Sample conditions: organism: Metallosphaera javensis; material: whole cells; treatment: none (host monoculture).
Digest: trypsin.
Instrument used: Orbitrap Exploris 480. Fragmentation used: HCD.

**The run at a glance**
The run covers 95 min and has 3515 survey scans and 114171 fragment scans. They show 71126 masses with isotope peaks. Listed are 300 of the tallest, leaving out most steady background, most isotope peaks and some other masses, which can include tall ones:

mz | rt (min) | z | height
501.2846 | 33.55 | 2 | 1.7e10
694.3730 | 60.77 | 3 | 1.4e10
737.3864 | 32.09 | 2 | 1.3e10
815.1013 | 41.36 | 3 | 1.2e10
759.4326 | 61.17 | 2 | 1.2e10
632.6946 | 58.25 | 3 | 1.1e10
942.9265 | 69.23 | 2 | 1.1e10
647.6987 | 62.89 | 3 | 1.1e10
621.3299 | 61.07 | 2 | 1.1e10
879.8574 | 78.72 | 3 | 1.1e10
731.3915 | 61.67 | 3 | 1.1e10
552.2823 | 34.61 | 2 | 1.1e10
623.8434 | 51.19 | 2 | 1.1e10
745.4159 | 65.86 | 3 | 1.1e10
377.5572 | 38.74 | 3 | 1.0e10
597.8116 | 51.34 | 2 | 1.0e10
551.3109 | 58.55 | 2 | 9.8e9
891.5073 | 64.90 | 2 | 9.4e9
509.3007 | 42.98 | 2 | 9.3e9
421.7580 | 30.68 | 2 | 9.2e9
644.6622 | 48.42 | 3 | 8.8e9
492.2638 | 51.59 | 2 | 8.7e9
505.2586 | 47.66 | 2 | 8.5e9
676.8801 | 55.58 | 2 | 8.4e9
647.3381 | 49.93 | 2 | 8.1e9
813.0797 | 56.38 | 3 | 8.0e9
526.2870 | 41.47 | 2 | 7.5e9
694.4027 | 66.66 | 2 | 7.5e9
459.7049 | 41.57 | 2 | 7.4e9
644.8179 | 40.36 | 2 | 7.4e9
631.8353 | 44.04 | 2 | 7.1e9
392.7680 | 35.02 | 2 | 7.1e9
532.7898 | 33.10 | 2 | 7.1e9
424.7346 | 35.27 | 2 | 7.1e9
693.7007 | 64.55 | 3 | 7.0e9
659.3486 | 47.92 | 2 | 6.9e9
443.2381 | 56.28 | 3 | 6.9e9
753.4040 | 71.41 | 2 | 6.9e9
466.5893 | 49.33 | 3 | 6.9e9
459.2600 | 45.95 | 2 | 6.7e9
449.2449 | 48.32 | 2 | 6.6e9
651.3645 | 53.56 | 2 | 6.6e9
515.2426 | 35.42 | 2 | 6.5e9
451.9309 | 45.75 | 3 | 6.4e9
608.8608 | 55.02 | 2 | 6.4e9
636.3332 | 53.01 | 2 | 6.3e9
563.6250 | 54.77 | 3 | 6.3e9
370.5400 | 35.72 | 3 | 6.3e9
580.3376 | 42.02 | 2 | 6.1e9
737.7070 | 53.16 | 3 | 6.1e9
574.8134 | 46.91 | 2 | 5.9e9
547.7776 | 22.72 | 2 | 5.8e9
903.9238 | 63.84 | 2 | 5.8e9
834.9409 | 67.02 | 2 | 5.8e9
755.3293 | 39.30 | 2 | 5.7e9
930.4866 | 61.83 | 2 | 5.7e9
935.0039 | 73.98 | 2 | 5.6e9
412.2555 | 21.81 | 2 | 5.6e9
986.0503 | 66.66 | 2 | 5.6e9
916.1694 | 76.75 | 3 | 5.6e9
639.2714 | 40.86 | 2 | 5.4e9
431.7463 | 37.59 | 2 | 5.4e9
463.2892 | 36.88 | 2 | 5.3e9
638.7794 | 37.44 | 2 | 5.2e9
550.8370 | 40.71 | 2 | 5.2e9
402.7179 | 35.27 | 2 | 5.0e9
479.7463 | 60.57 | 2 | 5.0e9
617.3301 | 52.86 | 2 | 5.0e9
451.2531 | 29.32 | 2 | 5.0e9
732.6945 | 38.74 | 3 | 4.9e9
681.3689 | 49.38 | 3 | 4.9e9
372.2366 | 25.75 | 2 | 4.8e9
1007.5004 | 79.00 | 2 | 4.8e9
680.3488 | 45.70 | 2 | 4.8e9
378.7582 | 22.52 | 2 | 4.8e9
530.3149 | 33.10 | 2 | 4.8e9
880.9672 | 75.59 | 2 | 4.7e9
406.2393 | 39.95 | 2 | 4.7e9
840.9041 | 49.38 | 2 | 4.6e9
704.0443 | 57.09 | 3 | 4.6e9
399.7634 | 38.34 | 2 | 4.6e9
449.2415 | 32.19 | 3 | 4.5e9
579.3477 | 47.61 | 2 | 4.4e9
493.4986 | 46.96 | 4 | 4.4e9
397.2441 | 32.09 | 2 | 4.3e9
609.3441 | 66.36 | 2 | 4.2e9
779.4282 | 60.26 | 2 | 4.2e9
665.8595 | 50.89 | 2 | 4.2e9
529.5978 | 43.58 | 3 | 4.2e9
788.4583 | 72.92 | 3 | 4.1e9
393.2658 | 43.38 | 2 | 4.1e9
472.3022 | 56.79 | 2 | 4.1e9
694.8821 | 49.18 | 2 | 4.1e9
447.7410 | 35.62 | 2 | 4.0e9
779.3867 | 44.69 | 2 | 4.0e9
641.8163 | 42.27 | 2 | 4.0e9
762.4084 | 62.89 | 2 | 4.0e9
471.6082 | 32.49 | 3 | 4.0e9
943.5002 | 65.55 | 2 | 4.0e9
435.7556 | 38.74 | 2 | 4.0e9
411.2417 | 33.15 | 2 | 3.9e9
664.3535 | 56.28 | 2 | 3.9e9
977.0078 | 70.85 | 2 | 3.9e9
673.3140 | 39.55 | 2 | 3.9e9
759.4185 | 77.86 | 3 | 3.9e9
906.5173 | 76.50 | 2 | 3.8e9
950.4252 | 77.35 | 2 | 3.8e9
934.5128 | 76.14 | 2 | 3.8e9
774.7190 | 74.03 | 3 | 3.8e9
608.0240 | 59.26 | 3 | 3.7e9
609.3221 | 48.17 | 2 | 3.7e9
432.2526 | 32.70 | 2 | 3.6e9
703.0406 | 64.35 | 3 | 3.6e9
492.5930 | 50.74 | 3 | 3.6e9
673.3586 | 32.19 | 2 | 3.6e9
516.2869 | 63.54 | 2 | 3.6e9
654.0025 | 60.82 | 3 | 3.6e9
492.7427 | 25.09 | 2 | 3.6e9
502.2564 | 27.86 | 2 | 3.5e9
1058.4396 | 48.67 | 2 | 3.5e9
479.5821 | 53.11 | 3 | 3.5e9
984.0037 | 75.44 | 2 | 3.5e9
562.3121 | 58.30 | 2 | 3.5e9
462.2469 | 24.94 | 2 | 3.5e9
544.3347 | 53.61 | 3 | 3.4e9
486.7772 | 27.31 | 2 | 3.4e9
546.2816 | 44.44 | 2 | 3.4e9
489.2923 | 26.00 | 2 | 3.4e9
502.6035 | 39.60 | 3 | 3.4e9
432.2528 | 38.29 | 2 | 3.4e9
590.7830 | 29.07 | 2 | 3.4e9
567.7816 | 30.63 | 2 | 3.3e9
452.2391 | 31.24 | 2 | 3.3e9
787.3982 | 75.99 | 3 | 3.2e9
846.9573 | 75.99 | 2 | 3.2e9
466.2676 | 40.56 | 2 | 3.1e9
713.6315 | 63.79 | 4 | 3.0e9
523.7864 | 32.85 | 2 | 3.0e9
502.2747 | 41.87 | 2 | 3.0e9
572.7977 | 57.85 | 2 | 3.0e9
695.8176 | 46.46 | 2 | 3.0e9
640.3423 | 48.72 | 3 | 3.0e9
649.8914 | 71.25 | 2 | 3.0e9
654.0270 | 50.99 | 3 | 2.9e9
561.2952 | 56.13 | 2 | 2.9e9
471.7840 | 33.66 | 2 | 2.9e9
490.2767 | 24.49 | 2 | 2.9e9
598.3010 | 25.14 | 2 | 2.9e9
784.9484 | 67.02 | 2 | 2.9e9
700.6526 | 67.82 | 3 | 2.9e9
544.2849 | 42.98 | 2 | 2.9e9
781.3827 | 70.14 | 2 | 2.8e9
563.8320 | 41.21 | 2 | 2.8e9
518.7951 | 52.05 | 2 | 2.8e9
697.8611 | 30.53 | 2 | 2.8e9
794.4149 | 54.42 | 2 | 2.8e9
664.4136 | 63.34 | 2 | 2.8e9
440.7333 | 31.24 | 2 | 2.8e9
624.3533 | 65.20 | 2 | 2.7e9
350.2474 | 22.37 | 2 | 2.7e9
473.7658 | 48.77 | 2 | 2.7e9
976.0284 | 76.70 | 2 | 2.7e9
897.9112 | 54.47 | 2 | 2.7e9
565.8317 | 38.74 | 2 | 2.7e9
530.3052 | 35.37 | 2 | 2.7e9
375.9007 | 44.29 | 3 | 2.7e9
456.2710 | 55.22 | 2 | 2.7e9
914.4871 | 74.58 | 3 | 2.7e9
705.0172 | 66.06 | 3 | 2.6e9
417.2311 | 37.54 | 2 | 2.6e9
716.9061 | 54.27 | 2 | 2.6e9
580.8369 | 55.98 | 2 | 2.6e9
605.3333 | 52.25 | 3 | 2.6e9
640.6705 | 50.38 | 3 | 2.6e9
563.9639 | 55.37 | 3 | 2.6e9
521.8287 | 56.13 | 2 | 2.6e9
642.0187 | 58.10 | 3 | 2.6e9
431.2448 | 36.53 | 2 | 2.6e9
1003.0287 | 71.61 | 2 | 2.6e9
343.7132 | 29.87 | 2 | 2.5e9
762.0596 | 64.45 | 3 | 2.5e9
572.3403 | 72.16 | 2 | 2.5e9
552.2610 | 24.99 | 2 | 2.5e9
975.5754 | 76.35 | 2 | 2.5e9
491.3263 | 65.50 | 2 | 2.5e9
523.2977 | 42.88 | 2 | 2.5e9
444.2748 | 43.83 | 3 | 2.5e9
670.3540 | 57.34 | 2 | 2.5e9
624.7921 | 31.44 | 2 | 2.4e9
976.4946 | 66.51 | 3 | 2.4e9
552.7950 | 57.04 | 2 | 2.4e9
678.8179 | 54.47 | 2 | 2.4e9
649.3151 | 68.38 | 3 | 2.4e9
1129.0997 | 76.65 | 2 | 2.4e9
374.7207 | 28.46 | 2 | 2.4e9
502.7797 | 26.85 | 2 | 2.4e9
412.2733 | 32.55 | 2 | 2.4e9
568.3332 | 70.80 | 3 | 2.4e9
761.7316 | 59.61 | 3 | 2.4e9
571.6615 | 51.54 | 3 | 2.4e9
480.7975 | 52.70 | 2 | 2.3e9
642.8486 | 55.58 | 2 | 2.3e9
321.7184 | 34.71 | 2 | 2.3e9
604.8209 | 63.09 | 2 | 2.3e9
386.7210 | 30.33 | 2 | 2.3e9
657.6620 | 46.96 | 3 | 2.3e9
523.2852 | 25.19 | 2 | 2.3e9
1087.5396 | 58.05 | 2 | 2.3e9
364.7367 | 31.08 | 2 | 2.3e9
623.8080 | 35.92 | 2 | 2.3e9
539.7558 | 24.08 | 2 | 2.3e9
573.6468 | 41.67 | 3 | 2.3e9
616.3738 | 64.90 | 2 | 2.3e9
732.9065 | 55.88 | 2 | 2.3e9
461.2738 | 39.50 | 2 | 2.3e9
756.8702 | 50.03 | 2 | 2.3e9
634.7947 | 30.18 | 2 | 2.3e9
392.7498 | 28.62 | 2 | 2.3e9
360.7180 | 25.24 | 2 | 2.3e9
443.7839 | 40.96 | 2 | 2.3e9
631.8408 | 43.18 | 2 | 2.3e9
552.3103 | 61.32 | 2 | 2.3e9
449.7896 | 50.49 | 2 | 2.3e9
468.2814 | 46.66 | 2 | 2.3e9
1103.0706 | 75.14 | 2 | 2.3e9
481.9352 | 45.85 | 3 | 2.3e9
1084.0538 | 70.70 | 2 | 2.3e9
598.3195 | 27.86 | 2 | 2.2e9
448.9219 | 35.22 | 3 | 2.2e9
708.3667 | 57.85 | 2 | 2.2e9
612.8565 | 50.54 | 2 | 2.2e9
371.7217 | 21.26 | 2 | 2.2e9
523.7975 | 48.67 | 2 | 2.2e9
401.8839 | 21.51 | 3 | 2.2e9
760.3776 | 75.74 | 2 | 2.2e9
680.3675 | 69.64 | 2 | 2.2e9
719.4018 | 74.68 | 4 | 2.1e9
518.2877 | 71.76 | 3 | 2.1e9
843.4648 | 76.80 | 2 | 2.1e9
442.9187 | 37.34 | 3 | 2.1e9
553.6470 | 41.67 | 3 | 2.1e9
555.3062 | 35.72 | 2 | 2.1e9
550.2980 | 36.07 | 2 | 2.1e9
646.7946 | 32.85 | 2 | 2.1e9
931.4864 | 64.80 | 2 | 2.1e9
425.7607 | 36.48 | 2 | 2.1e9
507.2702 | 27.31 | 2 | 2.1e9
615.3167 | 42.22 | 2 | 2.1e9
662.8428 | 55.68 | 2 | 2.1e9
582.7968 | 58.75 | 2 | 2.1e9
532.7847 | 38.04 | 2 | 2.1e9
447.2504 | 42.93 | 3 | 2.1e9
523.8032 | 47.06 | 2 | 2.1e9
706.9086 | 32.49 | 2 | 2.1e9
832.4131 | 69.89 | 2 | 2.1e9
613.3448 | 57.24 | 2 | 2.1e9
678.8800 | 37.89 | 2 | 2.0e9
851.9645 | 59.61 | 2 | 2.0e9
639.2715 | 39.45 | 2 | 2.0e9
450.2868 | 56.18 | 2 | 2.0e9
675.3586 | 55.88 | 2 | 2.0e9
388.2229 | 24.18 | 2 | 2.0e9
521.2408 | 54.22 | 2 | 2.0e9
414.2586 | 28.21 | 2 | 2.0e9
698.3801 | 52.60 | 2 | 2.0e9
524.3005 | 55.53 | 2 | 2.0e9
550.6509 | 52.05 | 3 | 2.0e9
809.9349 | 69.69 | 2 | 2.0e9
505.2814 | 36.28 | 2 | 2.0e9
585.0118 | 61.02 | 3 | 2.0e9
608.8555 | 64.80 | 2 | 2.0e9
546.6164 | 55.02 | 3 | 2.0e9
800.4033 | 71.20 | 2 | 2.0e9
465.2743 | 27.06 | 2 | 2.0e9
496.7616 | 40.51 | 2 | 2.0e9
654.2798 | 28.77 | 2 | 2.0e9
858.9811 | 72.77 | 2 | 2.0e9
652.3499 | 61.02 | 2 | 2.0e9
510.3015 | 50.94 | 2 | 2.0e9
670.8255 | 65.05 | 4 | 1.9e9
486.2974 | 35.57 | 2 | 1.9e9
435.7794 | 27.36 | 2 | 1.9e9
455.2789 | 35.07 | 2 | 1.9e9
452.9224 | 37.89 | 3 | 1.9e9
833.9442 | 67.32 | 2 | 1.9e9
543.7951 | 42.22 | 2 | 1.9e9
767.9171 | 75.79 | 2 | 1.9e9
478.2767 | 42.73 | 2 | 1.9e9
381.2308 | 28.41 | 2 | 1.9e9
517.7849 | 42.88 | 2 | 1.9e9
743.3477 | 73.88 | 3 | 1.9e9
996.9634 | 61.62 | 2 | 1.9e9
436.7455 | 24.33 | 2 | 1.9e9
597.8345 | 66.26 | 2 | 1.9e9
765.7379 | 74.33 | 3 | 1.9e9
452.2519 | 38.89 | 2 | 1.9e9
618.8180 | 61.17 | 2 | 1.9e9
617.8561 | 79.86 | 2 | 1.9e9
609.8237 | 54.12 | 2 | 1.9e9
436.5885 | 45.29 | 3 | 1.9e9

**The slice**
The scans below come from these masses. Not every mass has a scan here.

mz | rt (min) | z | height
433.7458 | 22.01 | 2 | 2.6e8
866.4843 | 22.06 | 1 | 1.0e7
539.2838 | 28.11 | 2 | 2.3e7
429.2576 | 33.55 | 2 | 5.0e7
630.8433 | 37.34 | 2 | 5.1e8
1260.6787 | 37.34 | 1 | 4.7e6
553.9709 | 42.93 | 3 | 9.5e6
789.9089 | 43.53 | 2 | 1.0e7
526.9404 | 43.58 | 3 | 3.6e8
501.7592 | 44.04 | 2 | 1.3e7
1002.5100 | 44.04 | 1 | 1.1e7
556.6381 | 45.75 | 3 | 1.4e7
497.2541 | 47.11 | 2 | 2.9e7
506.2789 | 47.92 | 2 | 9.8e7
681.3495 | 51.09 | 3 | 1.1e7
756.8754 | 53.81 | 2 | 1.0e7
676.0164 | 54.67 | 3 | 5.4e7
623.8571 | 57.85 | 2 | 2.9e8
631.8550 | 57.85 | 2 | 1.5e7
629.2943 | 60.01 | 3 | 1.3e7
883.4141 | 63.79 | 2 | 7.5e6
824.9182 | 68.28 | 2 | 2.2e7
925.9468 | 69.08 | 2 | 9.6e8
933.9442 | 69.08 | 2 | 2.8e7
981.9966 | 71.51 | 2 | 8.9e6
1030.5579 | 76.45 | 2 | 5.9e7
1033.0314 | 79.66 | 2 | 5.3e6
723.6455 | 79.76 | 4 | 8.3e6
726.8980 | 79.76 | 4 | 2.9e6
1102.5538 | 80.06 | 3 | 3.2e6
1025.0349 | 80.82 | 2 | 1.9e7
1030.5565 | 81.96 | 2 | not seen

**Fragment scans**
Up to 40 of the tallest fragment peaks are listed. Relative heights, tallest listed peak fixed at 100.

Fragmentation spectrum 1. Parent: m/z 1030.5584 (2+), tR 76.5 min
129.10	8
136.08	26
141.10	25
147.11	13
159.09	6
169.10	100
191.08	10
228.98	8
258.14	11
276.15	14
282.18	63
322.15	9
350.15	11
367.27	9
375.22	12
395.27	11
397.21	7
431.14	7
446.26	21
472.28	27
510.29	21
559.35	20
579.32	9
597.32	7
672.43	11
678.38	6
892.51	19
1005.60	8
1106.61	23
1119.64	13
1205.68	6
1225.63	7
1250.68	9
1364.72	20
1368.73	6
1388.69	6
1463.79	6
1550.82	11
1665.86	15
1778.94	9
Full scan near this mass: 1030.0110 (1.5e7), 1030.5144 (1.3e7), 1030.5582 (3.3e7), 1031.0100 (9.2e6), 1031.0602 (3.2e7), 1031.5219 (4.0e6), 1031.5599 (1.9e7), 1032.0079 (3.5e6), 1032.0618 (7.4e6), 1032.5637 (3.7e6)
Shortlist:
1) PAILDSVNMNLGYILAVEK, 99%
Fragment annotation: 129.10 -> y1-H2O; 136.08 -> imm(Y); 141.10 -> a2; 147.11 -> y1; 169.10 -> b2; 258.14 -> y2-H2O; 276.15 -> y2; 282.18 -> b3; 367.27 -> a4; 375.22 -> y3; 395.27 -> b4; 446.26 -> y4; 510.29 -> b5; 559.35 -> y5; 579.32 -> b6-H2O; 597.32 -> b6; 672.43 -> y6; 678.38 -> b7-H2O; 892.51 -> y8; 1005.60 -> y9; 1119.64 -> y10; 1225.63 -> b12; 1250.68 -> y11; 1364.72 -> y12; 1388.69 -> b13; 1463.79 -> y13; 1550.82 -> y14; 1665.86 -> y15; 1778.94 -> y16

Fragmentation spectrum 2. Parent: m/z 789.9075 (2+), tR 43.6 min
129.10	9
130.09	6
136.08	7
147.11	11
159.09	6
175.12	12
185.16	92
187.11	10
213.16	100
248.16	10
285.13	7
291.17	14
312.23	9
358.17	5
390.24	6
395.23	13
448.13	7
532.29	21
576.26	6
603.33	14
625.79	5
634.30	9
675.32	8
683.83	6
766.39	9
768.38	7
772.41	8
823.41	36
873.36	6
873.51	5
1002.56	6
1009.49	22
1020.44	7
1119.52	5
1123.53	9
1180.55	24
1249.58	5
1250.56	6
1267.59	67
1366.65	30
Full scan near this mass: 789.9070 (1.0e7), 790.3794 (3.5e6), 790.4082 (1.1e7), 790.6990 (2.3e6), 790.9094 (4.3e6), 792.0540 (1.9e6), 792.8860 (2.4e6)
Shortlist:
1) VLVSGNWGYAHFTK, 99%
Fragment annotation: 129.10 -> y1-H2O; 130.09 -> y1-NH3; 136.08 -> imm(Y); 147.11 -> y1; 159.09 -> imm(W); 185.16 -> a2; 187.11 -> internal VS; 213.16 -> b2; 248.16 -> y2; 285.13 -> internal HF; 312.23 -> b3; 358.17 -> internal VSGN; 395.23 -> y3; 532.29 -> y4; 603.33 -> y5; 625.79 -> y11-NH3(2+); 634.30 -> y11(2+); 675.32 -> y12-NH3(2+); 683.83 -> y12(2+); 766.39 -> y6; 823.41 -> y7; 1009.49 -> y8; 1123.53 -> y9; 1180.55 -> y10; 1249.58 -> y11-H2O; 1250.56 -> y11-NH3; 1267.59 -> y11; 1366.65 -> y12

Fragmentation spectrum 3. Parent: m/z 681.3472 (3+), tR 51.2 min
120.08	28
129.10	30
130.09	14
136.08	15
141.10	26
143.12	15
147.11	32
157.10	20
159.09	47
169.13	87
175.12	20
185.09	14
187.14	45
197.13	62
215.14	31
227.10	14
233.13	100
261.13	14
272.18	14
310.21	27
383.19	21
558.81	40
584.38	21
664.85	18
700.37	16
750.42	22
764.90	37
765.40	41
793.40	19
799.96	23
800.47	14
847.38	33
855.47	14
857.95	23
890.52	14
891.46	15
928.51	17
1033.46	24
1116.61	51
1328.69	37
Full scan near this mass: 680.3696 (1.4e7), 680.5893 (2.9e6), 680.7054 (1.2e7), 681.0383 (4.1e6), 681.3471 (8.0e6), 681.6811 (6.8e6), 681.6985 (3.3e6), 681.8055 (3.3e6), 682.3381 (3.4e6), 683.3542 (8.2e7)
Shortlist:
1) M[Oxidation]IPVADAPDPELKETLMR, 90%
Fragment annotation: 175.12 -> y1; 197.13 -> b2-CH4SO; 233.13 -> a2; 261.13 -> b2; 310.21 -> internal IPV; 383.19 -> internal PVAD; 558.81 -> y9(2+); 664.85 -> y11(2+); 700.37 -> y12(2+); 793.40 -> y14(2+); 890.52 -> y7; 891.46 -> y16(2+); 1116.61 -> y9; 1328.69 -> y11

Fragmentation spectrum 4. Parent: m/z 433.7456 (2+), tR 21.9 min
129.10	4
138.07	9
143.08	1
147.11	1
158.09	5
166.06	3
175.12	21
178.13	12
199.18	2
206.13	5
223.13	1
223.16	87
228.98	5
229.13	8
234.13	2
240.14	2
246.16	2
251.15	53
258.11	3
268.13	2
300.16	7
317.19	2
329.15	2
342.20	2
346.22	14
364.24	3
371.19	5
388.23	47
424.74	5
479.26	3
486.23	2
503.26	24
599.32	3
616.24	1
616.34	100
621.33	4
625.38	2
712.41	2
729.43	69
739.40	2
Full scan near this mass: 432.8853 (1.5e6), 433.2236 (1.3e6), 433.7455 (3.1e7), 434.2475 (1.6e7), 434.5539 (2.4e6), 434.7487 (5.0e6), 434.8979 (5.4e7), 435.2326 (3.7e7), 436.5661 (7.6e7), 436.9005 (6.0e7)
Shortlist:
1) HLLDAAAR, 99%
Fragment annotation: 143.08 -> internal AA; 158.09 -> y1-NH3; 175.12 -> y1; 223.16 -> a2; 229.13 -> y2-NH3; 240.14 -> b4(2+); 246.16 -> y2; 251.15 -> b2; 258.11 -> internal DAA; 317.19 -> y3; 329.15 -> internal DAAA; 342.20 -> internal LLD; 346.22 -> b3-H2O; 364.24 -> b3; 371.19 -> internal LDAA; 388.23 -> y4; 424.74 -> precursor-H2O(2+); 479.26 -> b4; 486.23 -> y5-NH3; 503.26 -> y5; 599.32 -> y6-NH3; 616.34 -> y6; 621.33 -> b6; 729.43 -> y7

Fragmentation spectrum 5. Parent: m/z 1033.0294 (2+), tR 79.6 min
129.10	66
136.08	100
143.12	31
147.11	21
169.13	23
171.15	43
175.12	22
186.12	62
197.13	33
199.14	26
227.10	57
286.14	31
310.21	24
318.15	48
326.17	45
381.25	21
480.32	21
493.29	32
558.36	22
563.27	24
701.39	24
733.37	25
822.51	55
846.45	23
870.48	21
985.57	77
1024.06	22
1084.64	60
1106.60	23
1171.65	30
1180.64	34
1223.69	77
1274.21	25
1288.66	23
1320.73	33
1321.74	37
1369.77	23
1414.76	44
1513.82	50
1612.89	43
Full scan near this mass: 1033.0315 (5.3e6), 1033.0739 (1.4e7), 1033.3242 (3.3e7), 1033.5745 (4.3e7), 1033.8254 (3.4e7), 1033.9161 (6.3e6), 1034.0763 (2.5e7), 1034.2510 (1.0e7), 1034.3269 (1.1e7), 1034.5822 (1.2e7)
Shortlist:
1) M[Oxidation]GIAFQIVDDILGITADEK, 90%
Fragment annotation: 129.10 -> y1-H2O; 147.11 -> y1; 318.15 -> b3; 563.27 -> y5; 733.37 -> y7; 846.45 -> y8; 1288.66 -> y12

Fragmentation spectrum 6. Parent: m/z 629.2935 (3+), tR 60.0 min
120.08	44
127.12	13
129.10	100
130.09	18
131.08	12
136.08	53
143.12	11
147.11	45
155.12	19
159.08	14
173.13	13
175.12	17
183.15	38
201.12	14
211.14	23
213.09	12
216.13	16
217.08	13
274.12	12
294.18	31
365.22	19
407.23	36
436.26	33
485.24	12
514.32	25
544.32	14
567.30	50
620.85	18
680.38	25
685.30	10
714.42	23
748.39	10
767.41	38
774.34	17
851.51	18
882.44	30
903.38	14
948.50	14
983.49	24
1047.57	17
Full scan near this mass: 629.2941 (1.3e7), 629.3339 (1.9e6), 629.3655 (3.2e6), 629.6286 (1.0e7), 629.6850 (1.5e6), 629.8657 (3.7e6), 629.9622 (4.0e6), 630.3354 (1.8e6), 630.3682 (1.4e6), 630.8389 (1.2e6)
Shortlist: not identified

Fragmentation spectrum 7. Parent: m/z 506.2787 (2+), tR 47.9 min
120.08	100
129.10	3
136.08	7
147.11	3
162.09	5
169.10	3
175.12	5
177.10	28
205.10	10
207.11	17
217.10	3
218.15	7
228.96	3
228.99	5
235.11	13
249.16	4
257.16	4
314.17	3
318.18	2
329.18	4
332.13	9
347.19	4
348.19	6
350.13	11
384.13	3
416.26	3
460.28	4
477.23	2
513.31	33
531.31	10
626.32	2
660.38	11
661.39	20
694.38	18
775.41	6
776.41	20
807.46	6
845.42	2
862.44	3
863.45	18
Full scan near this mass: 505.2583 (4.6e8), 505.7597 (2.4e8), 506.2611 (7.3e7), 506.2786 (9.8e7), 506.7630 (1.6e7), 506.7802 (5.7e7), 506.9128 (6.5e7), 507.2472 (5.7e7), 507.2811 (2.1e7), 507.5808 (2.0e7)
Shortlist:
1) GFLYAIEAK, 99%
Fragment annotation: 120.08 -> imm(F); 129.10 -> y1-H2O; 136.08 -> imm(Y); 147.11 -> y1; 177.10 -> a2; 205.10 -> b2; 207.11 -> internal YA-CO; 218.15 -> y2; 235.11 -> internal YA; 314.17 -> internal AIE; 318.18 -> b3; 329.18 -> y3-H2O; 347.19 -> y3; 348.19 -> internal LYA; 460.28 -> y4; 477.23 -> internal YAIE; 531.31 -> y5; 694.38 -> y6; 776.41 -> b7-H2O; 807.46 -> y7

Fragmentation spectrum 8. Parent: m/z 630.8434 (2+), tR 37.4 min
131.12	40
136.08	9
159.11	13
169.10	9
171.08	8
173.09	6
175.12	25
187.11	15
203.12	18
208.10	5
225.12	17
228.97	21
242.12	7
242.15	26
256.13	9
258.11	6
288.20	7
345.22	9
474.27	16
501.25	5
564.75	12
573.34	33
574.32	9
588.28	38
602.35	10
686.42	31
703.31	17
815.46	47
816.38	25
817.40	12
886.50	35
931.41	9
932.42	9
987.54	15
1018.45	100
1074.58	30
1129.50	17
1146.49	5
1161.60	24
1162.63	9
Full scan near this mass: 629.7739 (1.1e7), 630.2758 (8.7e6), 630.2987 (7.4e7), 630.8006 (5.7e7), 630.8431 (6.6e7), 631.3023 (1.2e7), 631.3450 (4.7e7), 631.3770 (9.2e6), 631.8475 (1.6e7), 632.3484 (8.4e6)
Shortlist:
1) VSSTAEIVEVAR, 99%
Fragment annotation: 159.11 -> a2; 169.10 -> b2-H2O; 173.09 -> internal TA; 175.12 -> y1; 187.11 -> b2; 256.13 -> b3-H2O; 345.22 -> y3; 474.27 -> y4; 573.34 -> y5; 686.42 -> y6; 815.46 -> y7; 886.50 -> y8; 987.54 -> y9; 1074.58 -> y10; 1161.60 -> y11

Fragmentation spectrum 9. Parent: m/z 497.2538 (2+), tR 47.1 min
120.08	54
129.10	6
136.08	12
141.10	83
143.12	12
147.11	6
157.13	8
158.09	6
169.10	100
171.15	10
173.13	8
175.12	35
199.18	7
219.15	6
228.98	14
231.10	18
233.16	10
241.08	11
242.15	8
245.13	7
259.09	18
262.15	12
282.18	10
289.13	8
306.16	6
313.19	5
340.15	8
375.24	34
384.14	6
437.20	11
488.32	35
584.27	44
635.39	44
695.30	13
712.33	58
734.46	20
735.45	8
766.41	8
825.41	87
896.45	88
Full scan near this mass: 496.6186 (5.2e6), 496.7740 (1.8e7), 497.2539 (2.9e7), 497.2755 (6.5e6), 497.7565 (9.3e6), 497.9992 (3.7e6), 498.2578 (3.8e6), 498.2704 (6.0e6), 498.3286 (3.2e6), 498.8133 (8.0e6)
Shortlist:
1) PALQFMMR, 99%
Fragment annotation: 120.08 -> imm(F); 141.10 -> a2; 158.09 -> y1-NH3; 169.10 -> b2; 175.12 -> y1; 242.15 -> internal LQ; 282.18 -> b3; 289.13 -> y2-NH3; 306.16 -> y2; 313.19 -> internal ALQ; 437.20 -> y3; 584.27 -> y4; 695.30 -> y5-NH3; 712.33 -> y5; 825.41 -> y6; 896.45 -> y7

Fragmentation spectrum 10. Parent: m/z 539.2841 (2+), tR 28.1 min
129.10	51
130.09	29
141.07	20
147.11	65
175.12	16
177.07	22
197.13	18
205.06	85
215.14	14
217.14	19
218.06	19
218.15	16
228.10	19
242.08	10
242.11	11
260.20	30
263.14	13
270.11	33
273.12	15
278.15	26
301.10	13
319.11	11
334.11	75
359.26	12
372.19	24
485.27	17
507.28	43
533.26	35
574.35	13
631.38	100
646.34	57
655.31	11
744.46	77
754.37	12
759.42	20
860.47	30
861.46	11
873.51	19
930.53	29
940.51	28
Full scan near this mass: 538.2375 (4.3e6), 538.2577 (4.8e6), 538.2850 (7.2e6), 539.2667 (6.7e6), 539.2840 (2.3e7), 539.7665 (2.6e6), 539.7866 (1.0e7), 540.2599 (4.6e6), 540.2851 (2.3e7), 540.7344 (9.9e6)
Shortlist:
1) M[Oxidation]GEIGSQVIK, 99%
Fragment annotation: 129.10 -> y1-H2O; 130.09 -> y1-NH3; 141.07 -> b2-CH4SO; 147.11 -> y1; 177.07 -> a2; 205.06 -> b2; 260.20 -> y2; 270.11 -> b3-CH4SO; 273.12 -> internal GSQ; 334.11 -> b3; 359.26 -> y3; 372.19 -> internal GSQV; 507.28 -> precursor-CH4SO(2+); 574.35 -> y5; 631.38 -> y6; 655.31 -> b7-CH4SO; 744.46 -> y7; 754.37 -> b8-CH4SO; 873.51 -> y8; 930.53 -> y9

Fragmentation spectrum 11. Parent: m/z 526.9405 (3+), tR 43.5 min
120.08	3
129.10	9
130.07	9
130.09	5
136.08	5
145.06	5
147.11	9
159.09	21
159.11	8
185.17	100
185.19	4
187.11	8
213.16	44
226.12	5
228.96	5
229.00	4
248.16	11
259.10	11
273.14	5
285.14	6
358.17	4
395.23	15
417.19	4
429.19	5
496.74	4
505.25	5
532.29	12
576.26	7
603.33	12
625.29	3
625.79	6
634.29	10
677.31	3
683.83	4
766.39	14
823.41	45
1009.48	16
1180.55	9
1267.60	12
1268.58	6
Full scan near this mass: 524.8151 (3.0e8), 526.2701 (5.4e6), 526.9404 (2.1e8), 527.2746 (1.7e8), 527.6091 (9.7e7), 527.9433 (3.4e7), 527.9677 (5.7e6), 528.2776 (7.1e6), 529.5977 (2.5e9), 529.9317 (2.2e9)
Same neutral mass as scan 2, in a different charge state and at about the same time. Shared peaks include that scan's y5, y6, y7, y8, y10, y11, y11(2+) and y12(2+).
Shortlist:
1) VLVSGNWGYAHFTK, 99%
Fragment annotation: 120.08 -> imm(F); 129.10 -> y1-H2O; 130.09 -> y1-NH3; 136.08 -> imm(Y); 145.06 -> internal SG; 147.11 -> y1; 159.09 -> imm(W); 159.11 -> internal VS-CO; 185.17 -> a2; 187.11 -> internal VS; 213.16 -> b2; 248.16 -> y2; 259.10 -> internal SGN; 285.14 -> internal HF; 358.17 -> internal VSGN; 395.23 -> y3; 429.19 -> internal GYAH; 496.74 -> y8-NH3(2+); 505.25 -> y8(2+); 532.29 -> y4; 603.33 -> y5; 625.29 -> y11-H2O(2+); 625.79 -> y11-NH3(2+); 634.29 -> y11(2+); 683.83 -> y12(2+); 766.39 -> y6; 823.41 -> y7; 1009.48 -> y8; 1180.55 -> y10; 1267.60 -> y11

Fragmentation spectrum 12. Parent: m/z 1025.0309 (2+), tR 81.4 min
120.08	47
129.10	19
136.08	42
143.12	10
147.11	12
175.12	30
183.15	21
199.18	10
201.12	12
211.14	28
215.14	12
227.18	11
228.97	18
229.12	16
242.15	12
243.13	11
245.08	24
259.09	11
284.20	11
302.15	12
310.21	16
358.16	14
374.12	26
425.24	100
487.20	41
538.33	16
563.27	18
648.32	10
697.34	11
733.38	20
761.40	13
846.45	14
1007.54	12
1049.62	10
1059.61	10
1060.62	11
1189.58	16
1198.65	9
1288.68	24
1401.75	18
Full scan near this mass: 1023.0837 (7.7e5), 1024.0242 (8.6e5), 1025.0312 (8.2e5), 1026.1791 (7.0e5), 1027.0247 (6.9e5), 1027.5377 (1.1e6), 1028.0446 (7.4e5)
Compared with scan 5, the neutral mass is about 16.00 Da lighter. The peaks in common include that scan's y1, y5, y7, y8 and y12. Shifted by that mass: that scan's b3 to 302.15.
Shortlist:
1) MGIAFQIVDDILGITADEK, 90%
Fragment annotation: 120.08 -> imm(F); 129.10 -> y1-H2O; 147.11 -> y1; 242.15 -> internal GIA; 284.20 -> internal ILG; 302.15 -> b3; 563.27 -> y5; 648.32 -> b6; 733.38 -> y7; 761.40 -> b7; 846.45 -> y8; 1189.58 -> y11; 1288.68 -> y12; 1401.75 -> y13

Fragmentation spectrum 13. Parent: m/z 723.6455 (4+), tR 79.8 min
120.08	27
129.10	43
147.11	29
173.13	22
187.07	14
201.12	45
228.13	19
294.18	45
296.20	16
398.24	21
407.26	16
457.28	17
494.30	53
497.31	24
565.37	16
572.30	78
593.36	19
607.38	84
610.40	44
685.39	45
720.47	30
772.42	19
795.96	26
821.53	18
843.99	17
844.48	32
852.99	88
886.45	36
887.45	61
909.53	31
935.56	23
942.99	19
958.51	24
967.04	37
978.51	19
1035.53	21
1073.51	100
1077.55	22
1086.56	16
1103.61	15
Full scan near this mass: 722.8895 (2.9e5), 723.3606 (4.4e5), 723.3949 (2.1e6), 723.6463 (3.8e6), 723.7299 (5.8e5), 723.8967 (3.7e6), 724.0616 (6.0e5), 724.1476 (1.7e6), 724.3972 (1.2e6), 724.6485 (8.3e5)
Shortlist:
1) KSIGADISDADINSIRDLANTILSLFK selected as M+1, 99%
Fragment annotation: 120.08 -> imm(F); 129.10 -> y1-H2O; 147.11 -> y1; 173.13 -> internal SI-CO; 187.07 -> internal AD; 201.12 -> internal SI; 228.13 -> internal IN; 294.18 -> y2; 407.26 -> y3; 457.28 -> b5; 494.30 -> y4; 572.30 -> b6; 607.38 -> y5; 685.39 -> b7; 720.47 -> y6; 772.42 -> b8; 795.96 -> y14(2+); 843.99 -> y15-H2O(2+); 844.48 -> y15-NH3(2+); 852.99 -> y15(2+); 886.45 -> b17(2+); 887.45 -> b9; 909.53 -> y16(2+); 935.56 -> y8; 942.99 -> b18(2+); 967.04 -> y17(2+); 978.51 -> b19(2+); 1035.53 -> b20(2+); 1073.51 -> b11

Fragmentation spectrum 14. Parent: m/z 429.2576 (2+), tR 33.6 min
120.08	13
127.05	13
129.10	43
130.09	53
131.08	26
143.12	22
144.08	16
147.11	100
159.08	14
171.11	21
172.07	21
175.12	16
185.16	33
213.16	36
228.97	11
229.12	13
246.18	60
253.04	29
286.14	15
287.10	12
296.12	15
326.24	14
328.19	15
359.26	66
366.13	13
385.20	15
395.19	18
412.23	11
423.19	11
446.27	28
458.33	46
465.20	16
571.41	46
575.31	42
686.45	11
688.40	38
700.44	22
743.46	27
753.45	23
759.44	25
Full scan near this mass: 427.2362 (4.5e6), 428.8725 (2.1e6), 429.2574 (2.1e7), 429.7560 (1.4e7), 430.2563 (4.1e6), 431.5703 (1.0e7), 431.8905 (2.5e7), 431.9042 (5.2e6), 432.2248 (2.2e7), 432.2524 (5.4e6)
Shortlist:
1) NGDLVLVK, 99%
Fragment annotation: 129.10 -> y1-H2O; 130.09 -> y1-NH3; 144.08 -> a2; 147.11 -> y1; 172.07 -> b2; 185.16 -> internal LV-CO; 213.16 -> internal LV; 229.12 -> internal DL; 246.18 -> y2; 286.14 -> internal GDL; 287.10 -> b3; 326.24 -> internal LVL; 328.19 -> internal DLV; 359.26 -> y3; 458.33 -> y4; 571.41 -> y5; 686.45 -> y6; 743.46 -> y7

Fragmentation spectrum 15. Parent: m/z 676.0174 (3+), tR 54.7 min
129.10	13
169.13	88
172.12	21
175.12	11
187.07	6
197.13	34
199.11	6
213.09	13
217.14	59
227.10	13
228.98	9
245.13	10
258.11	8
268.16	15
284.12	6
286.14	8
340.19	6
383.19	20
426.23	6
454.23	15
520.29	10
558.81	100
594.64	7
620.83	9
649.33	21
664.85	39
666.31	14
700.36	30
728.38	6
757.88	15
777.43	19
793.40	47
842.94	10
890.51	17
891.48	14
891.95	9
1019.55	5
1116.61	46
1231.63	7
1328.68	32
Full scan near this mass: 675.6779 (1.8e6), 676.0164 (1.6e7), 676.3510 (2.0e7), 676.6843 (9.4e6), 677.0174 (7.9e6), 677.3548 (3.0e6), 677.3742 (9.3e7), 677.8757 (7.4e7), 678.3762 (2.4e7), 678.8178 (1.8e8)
Against scan 3, the neutral mass is about 15.99 Da lighter. Shared peaks include scan 3's y1, y7, y9, y9(2+), y11, y11(2+), y12(2+) and y14(2+). Moved by the same mass: that scan's b2 to 245.13.
Shortlist:
1) MIPVADAPDPELKETLMR, 99%
Fragment annotation: 169.13 -> internal PV-CO; 175.12 -> y1; 187.07 -> internal AD; 197.13 -> internal PV; 199.11 -> internal PE-CO; 213.09 -> internal PD; 217.14 -> a2; 227.10 -> internal PE; 245.13 -> b2; 258.11 -> internal ADA; 268.16 -> internal PVA; 284.12 -> internal DAP; 286.14 -> internal VAD; 340.19 -> internal PEL; 383.19 -> internal PVAD; 454.23 -> internal PVADA; 520.29 -> y4; 558.81 -> y9(2+); 594.64 -> y16(3+); 649.33 -> y5; 664.85 -> y11(2+); 700.36 -> y12(2+); 757.88 -> y13(2+); 777.43 -> y6; 793.40 -> y14(2+); 842.94 -> y15(2+); 890.51 -> y7; 1019.55 -> y8; 1116.61 -> y9; 1231.63 -> y10; 1328.68 -> y11

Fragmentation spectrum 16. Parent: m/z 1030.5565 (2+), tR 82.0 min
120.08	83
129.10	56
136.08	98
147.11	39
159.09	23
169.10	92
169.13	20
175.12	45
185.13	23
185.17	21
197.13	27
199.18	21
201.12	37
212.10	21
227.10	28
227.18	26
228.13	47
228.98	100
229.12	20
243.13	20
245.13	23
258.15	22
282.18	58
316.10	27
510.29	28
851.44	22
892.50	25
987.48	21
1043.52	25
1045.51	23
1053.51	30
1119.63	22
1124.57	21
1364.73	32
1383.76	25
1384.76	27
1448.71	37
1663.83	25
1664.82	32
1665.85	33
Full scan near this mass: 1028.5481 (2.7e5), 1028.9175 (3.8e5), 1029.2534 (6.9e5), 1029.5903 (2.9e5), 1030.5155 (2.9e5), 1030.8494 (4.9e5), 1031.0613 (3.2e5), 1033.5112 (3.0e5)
The same precursor as scan 1, but 5 min later. The peaks in common include scan 1's b2, b3, b5, y1, y8, y10, y12 and y15.
Shortlist:
1) PAILDSVNMNLGYILAVEK, 90%
Fragment annotation: 129.10 -> y1-H2O; 136.08 -> imm(Y); 147.11 -> y1; 169.10 -> b2; 258.15 -> y2-H2O; 282.18 -> b3; 510.29 -> b5; 892.50 -> y8; 1119.63 -> y10; 1364.73 -> y12; 1665.85 -> y15

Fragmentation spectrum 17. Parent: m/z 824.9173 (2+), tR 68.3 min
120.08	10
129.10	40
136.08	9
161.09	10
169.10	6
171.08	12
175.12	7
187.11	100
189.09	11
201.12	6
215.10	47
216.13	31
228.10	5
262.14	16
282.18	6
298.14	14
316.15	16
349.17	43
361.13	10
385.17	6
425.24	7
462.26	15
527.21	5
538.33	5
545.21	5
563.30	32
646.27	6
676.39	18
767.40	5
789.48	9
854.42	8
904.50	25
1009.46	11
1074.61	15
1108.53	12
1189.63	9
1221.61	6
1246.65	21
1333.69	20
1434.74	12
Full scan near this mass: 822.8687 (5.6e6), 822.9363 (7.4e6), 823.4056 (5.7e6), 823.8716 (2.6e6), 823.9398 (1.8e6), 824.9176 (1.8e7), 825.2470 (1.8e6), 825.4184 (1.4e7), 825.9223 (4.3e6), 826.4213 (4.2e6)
Shortlist:
1) DVTSGDGIDILTISKD, 99%
Fragment annotation: 161.09 -> internal TS-CO; 171.08 -> internal TS-H2O; 187.11 -> a2; 189.09 -> internal TS; 201.12 -> internal VT; 215.10 -> b2; 216.13 -> internal SK; 262.14 -> y2; 298.14 -> b3-H2O; 316.15 -> b3; 349.17 -> y3; 361.13 -> internal TSGD; 385.17 -> b4-H2O; 462.26 -> y4; 563.30 -> y5; 676.39 -> y6; 789.48 -> y7; 904.50 -> y8; 1074.61 -> y10; 1189.63 -> y11; 1246.65 -> y12; 1333.69 -> y13; 1434.74 -> y14

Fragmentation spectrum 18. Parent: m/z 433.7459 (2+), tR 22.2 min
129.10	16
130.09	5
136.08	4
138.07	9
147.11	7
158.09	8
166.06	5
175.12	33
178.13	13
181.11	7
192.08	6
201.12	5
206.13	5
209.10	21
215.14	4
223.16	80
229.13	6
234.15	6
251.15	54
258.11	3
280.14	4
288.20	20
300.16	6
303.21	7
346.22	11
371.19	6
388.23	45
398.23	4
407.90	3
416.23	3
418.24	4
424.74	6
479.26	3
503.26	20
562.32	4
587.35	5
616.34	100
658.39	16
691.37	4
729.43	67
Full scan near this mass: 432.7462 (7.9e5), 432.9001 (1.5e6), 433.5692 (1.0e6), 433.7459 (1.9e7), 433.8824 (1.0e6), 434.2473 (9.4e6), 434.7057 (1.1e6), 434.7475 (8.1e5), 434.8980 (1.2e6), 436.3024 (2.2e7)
The same precursor as scan 4 and at about the same time. Recurring here: scan 4's b2, b4, y1, y4, y5, y6 and y7.
Shortlist:
1) HLLDAAAR, 99%
Fragment annotation: 158.09 -> y1-NH3; 175.12 -> y1; 223.16 -> a2; 229.13 -> y2-NH3; 251.15 -> b2; 258.11 -> internal DAA; 300.16 -> y6-NH3(2+); 346.22 -> b3-H2O; 371.19 -> internal LDAA; 388.23 -> y4; 424.74 -> precursor-H2O(2+); 479.26 -> b4; 503.26 -> y5; 616.34 -> y6; 729.43 -> y7

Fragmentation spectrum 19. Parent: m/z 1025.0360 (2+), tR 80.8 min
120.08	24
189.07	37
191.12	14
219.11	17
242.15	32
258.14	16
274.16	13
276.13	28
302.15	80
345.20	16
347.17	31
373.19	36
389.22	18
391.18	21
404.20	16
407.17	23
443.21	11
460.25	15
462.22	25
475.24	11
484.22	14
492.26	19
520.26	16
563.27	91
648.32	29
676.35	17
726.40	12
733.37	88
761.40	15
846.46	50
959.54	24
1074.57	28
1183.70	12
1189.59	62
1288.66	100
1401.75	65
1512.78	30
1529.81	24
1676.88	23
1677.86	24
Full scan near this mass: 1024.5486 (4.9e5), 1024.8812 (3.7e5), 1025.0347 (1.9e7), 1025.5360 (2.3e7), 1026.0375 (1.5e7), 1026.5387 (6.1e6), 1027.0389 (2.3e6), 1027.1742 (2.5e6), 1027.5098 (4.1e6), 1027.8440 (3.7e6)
Same precursor as scan 12. Recurring here: scan 12's b6, b7, y5, y7, y8, y11, y12 and y13.
Shortlist:
1) MGIAFQIVDDILGITADEK, 99%
Fragment annotation: 120.08 -> imm(F); 189.07 -> b2; 191.12 -> internal AF-CO; 219.11 -> internal AF; 242.15 -> internal QI; 258.14 -> y2-H2O; 274.16 -> a3; 276.13 -> internal FQ; 302.15 -> b3; 345.20 -> a4; 347.17 -> internal AFQ; 373.19 -> b4; 389.22 -> internal FQI; 391.18 -> y3; 443.21 -> internal IVDD; 460.25 -> internal IAFQ; 462.22 -> y4; 492.26 -> a5; 520.26 -> b5; 563.27 -> y5; 648.32 -> b6; 676.35 -> y6; 733.37 -> y7; 761.40 -> b7; 846.46 -> y8; 959.54 -> y9; 1074.57 -> y10; 1189.59 -> y11; 1288.66 -> y12; 1401.75 -> y13; 1512.78 -> y14-NH3; 1529.81 -> y14; 1676.88 -> y15

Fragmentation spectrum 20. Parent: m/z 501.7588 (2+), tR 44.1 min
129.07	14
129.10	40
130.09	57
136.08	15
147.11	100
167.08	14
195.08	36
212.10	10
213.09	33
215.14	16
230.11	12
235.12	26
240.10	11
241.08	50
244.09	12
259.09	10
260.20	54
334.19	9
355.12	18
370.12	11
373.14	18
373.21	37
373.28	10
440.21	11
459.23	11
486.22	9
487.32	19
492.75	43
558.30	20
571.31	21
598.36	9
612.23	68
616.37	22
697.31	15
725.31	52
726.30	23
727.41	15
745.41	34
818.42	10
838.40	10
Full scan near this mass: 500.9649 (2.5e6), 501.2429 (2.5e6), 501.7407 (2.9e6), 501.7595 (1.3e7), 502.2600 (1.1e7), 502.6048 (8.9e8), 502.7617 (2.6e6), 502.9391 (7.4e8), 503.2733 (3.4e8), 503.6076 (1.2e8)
Shortlist:
1) QEEENIIK, 99%
Fragment annotation: 129.10 -> y1-H2O; 130.09 -> y1-NH3; 147.11 -> y1; 230.11 -> a2; 240.10 -> b2-H2O; 241.08 -> b2-NH3; 244.09 -> internal EN; 259.09 -> internal EE; 260.20 -> y2; 355.12 -> internal EEN-H2O; 370.12 -> b3-NH3; 373.14 -> internal EEN; 373.21 -> y6(2+); 373.28 -> y3; 486.22 -> internal EENI; 487.32 -> y4; 492.75 -> precursor-H2O(2+); 598.36 -> y5-H2O; 612.23 -> b5-H2O; 616.37 -> y5; 725.31 -> b6-H2O; 745.41 -> y6; 838.40 -> b7-H2O

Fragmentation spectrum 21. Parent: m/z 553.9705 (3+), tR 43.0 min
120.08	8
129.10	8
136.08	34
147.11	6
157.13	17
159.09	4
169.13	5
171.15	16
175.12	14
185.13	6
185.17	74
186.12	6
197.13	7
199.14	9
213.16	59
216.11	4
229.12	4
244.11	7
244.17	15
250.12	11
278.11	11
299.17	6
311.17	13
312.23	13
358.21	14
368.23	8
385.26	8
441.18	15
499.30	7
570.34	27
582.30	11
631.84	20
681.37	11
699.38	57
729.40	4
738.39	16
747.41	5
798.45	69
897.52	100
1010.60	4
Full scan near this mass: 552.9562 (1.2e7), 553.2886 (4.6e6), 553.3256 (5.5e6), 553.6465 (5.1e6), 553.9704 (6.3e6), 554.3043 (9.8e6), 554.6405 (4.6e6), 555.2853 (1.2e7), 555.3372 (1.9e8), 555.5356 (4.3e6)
Shortlist: no confident match

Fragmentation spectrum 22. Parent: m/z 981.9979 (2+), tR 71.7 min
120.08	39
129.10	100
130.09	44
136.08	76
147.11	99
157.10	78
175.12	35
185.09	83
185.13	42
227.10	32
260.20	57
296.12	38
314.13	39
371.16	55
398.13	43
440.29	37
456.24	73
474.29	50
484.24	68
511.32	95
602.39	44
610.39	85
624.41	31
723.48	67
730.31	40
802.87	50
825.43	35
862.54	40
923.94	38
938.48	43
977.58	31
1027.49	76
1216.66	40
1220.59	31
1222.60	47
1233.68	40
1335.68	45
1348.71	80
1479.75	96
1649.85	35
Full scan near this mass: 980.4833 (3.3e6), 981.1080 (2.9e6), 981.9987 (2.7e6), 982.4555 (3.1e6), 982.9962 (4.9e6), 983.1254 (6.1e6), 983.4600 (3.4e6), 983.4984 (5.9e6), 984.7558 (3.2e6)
Shortlist:
1) SPEGLMDQQDFLKDVIK, 99%
Fragment annotation: 120.08 -> imm(F); 129.10 -> y1-H2O; 130.09 -> y1-NH3; 147.11 -> y1; 157.10 -> a2; 185.09 -> b2; 227.10 -> internal PE; 260.20 -> y2; 296.12 -> b3-H2O; 314.13 -> b3; 371.16 -> b4; 456.24 -> a5; 474.29 -> y4; 484.24 -> b5; 602.39 -> y5; 730.31 -> b7; 802.87 -> b14(2+); 825.43 -> y14(2+); 862.54 -> y7; 938.48 -> y16(2+); 1216.66 -> y10-NH3; 1233.68 -> y10; 1348.71 -> y11; 1479.75 -> y12; 1649.85 -> y14

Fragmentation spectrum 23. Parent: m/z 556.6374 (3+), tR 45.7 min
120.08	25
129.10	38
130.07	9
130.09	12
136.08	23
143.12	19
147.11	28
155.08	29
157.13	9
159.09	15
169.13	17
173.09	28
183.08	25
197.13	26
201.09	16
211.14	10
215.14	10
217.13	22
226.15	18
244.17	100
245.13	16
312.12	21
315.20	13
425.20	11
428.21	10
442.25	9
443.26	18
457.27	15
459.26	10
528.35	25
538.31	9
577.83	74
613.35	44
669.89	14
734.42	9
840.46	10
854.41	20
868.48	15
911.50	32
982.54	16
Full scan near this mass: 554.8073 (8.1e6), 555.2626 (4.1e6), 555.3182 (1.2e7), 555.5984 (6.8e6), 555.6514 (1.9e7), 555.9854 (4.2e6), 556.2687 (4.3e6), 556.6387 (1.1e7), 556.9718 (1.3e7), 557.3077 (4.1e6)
Shortlist:
1) EAELAPEK[Methyl]AWTLAPK, 65%
2) EAELAPE[Methyl]KAWTLAPK, 20%
Same sequence; the site is what is uncertain.
Fragment annotation (top candidate): 129.10 -> y1-H2O; 130.09 -> y1-NH3; 147.11 -> y1; 159.09 -> imm(W); 173.09 -> a2; 183.08 -> b2-H2O; 197.13 -> internal TL-H2O; 201.09 -> b2; 215.14 -> internal TL; 226.15 -> y2-H2O; 244.17 -> y2; 312.12 -> b3-H2O; 315.20 -> y3; 425.20 -> b4-H2O; 577.83 -> y10(2+); 613.35 -> y11(2+); 669.89 -> y12(2+); 734.42 -> y13(2+)

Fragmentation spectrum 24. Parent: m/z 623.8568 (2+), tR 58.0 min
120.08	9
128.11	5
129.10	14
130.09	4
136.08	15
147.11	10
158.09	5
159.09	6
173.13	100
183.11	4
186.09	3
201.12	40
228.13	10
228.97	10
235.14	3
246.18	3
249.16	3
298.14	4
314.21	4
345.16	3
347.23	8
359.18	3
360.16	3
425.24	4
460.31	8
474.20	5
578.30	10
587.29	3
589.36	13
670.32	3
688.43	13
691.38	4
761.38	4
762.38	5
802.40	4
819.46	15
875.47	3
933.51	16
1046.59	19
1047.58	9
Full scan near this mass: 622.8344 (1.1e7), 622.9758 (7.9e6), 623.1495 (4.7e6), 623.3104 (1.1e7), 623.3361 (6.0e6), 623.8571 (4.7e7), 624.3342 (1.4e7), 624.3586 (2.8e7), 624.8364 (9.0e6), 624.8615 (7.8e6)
Shortlist: unknown

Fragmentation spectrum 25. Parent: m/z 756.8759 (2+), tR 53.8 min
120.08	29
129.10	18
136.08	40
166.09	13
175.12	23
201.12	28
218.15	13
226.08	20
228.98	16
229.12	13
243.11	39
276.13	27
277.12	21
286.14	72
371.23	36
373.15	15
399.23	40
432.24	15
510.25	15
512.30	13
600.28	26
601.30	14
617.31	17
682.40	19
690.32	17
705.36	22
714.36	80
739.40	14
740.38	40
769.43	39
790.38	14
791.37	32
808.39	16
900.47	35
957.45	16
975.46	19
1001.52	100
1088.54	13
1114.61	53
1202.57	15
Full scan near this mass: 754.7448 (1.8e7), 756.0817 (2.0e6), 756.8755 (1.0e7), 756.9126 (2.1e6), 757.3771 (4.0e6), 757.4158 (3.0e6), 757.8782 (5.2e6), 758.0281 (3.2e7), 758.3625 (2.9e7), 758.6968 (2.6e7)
Shortlist:
1) QNVDLHTPSLNQF, 85%
Fragment annotation: 120.08 -> imm(F); 166.09 -> y1; 226.08 -> b2-NH3; 243.11 -> b2; 276.13 -> y2-H2O; 277.12 -> y2-NH3; 286.14 -> internal TPS; 601.30 -> b11-H2O(2+); 690.32 -> b6-NH3; 705.36 -> y6; 790.38 -> b7-H2O; 791.37 -> b7-NH3; 808.39 -> b7; 975.46 -> b9-NH3; 1088.54 -> b10-NH3; 1202.57 -> b11-NH3

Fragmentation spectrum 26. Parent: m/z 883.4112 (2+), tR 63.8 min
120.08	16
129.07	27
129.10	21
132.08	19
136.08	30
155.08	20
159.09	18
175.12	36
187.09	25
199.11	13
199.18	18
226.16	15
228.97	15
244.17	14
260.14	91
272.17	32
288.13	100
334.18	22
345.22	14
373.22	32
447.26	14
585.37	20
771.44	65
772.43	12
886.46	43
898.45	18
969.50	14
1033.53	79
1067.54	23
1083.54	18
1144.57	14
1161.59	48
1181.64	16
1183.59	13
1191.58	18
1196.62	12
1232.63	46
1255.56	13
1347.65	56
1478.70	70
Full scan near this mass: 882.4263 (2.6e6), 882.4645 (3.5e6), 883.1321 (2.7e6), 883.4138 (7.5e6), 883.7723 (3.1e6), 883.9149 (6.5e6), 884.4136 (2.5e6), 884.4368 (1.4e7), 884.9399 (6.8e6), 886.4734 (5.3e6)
Shortlist:
1) TWMDAQFDGE[Methyl]VVTPR, 45%
Fragment annotation: 120.08 -> imm(F); 159.09 -> imm(W); 175.12 -> y1; 199.11 -> internal TP; 260.14 -> a2; 272.17 -> y2; 288.13 -> b2; 373.22 -> y3; 771.44 -> y7; 886.46 -> y8; 1033.53 -> y9; 1144.57 -> y10-NH3; 1161.59 -> y10; 1232.63 -> y11; 1347.65 -> y12; 1478.70 -> y13

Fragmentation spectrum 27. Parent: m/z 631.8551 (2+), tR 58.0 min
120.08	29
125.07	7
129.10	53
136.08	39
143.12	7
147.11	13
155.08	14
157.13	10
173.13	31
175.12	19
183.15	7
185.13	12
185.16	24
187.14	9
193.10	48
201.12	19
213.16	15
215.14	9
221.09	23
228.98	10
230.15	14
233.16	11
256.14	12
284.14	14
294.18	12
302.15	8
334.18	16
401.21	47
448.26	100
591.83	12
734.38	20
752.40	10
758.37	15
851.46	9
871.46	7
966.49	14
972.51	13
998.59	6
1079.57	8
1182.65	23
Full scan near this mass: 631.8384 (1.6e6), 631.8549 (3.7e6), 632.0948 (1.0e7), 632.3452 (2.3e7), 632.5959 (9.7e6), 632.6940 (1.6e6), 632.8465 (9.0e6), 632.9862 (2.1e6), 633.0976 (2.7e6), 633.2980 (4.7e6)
Shortlist: no peptide assigned

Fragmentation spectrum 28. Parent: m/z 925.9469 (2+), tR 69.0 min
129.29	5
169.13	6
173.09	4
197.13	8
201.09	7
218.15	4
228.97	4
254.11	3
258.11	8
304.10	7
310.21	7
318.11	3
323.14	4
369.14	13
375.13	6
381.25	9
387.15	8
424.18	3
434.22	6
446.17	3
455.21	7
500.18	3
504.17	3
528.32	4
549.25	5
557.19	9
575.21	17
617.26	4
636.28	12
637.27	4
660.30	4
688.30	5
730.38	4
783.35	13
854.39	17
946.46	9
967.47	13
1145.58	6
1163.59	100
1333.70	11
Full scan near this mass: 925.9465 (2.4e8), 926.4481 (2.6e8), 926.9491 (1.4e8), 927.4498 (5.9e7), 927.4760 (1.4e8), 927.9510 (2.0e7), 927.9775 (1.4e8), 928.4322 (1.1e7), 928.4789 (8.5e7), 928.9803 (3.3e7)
Shortlist: no reliable match

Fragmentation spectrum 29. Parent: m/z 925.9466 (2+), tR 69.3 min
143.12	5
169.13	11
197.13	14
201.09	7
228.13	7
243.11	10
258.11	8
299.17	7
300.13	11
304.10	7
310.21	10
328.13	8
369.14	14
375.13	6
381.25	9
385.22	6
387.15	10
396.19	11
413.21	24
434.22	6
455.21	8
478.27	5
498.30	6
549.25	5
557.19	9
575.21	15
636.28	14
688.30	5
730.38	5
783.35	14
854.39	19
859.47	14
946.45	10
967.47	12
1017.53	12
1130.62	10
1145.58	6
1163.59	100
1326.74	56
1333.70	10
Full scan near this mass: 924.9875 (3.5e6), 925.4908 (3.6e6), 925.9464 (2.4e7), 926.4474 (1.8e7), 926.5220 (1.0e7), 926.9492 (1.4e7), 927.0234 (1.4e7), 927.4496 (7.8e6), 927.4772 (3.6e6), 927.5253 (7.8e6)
Shortlist: unassigned

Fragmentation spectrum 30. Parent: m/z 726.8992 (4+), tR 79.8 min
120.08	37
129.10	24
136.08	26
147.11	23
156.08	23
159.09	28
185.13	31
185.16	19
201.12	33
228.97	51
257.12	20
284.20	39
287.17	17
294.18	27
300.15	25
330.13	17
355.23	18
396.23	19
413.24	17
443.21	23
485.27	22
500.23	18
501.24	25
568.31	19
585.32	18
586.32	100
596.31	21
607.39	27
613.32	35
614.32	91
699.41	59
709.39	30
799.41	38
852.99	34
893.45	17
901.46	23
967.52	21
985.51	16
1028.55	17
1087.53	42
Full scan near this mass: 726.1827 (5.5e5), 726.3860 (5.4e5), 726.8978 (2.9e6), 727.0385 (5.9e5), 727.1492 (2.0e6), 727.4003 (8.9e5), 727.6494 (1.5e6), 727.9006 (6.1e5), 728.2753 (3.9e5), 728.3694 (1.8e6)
Shortlist: no peptide assigned

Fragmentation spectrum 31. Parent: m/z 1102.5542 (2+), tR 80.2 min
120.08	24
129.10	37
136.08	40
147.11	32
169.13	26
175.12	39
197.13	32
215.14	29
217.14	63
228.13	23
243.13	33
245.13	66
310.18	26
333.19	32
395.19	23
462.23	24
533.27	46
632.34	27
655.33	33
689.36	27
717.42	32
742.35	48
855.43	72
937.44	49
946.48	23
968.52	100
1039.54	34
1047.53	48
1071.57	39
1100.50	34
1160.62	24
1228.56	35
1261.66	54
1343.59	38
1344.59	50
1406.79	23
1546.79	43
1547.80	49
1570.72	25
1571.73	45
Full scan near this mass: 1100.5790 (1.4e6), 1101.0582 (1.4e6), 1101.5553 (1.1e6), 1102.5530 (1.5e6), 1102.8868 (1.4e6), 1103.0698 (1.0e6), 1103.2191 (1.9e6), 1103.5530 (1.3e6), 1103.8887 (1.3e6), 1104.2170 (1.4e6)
Shortlist: none found
A peptide near this m/z would explain some peaks: MLVDSLGDITITNDGATILDK, charge 2, m/z 1103.07; its peaks: 147.11 -> y1; 245.13 -> b2; 946.48 -> y9; 1047.53 -> y10; 1160.62 -> y11; 1261.66 -> y12; 1546.79 -> y15

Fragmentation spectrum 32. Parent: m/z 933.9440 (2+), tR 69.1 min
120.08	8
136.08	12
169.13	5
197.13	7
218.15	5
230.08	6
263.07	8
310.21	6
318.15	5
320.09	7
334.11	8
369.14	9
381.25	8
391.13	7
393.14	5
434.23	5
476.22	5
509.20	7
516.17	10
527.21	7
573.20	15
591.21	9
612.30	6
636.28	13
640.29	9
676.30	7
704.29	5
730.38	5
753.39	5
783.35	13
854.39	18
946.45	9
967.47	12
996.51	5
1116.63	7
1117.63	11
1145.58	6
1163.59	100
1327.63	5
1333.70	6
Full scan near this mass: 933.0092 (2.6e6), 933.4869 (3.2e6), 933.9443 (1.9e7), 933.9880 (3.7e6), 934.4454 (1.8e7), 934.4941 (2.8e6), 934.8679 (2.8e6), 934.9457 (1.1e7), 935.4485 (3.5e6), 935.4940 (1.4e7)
Shortlist: no reliable match

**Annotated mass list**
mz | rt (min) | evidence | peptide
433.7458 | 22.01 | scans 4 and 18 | HLLDAAAR
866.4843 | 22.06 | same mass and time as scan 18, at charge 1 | HLLDAAAR
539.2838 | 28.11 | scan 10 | M[Oxidation]GEIGSQVIK
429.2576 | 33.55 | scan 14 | NGDLVLVK
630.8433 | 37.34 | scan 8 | VSSTAEIVEVAR
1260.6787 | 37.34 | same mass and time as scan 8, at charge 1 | VSSTAEIVEVAR
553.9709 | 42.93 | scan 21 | unknown
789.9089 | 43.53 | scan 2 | VLVSGNWGYAHFTK
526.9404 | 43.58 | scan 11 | VLVSGNWGYAHFTK
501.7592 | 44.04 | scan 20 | QEEENIIK
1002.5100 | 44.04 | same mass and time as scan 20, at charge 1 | QEEENIIK
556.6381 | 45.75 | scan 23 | EAELAPEK[Methyl]AWTLAPK (site uncertain)
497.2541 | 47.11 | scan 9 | PALQFMMR
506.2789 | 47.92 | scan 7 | GFLYAIEAK
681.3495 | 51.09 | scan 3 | M[Oxidation]IPVADAPDPELKETLMR
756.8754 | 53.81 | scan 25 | QNVDLHTPSLNQF
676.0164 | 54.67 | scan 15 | MIPVADAPDPELKETLMR
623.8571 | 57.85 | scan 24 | unknown
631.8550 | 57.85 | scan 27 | unknown
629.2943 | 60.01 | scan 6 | unknown
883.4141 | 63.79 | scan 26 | TWMDAQFDGE[Methyl]VVTPR (only a guess)
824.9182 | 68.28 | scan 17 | DVTSGDGIDILTISKD
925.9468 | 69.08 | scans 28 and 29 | unknown
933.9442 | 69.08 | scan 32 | unknown
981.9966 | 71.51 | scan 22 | SPEGLMDQQDFLKDVIK
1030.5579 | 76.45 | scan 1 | PAILDSVNMNLGYILAVEK
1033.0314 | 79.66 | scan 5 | M[Oxidation]GIAFQIVDDILGITADEK
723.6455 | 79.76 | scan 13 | KSIGADISDADINSIRDLANTILSLFK selected as M+1
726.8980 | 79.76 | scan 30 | unknown
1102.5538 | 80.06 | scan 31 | unknown
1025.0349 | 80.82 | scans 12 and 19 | MGIAFQIVDDILGITADEK
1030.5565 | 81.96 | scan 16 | PAILDSVNMNLGYILAVEK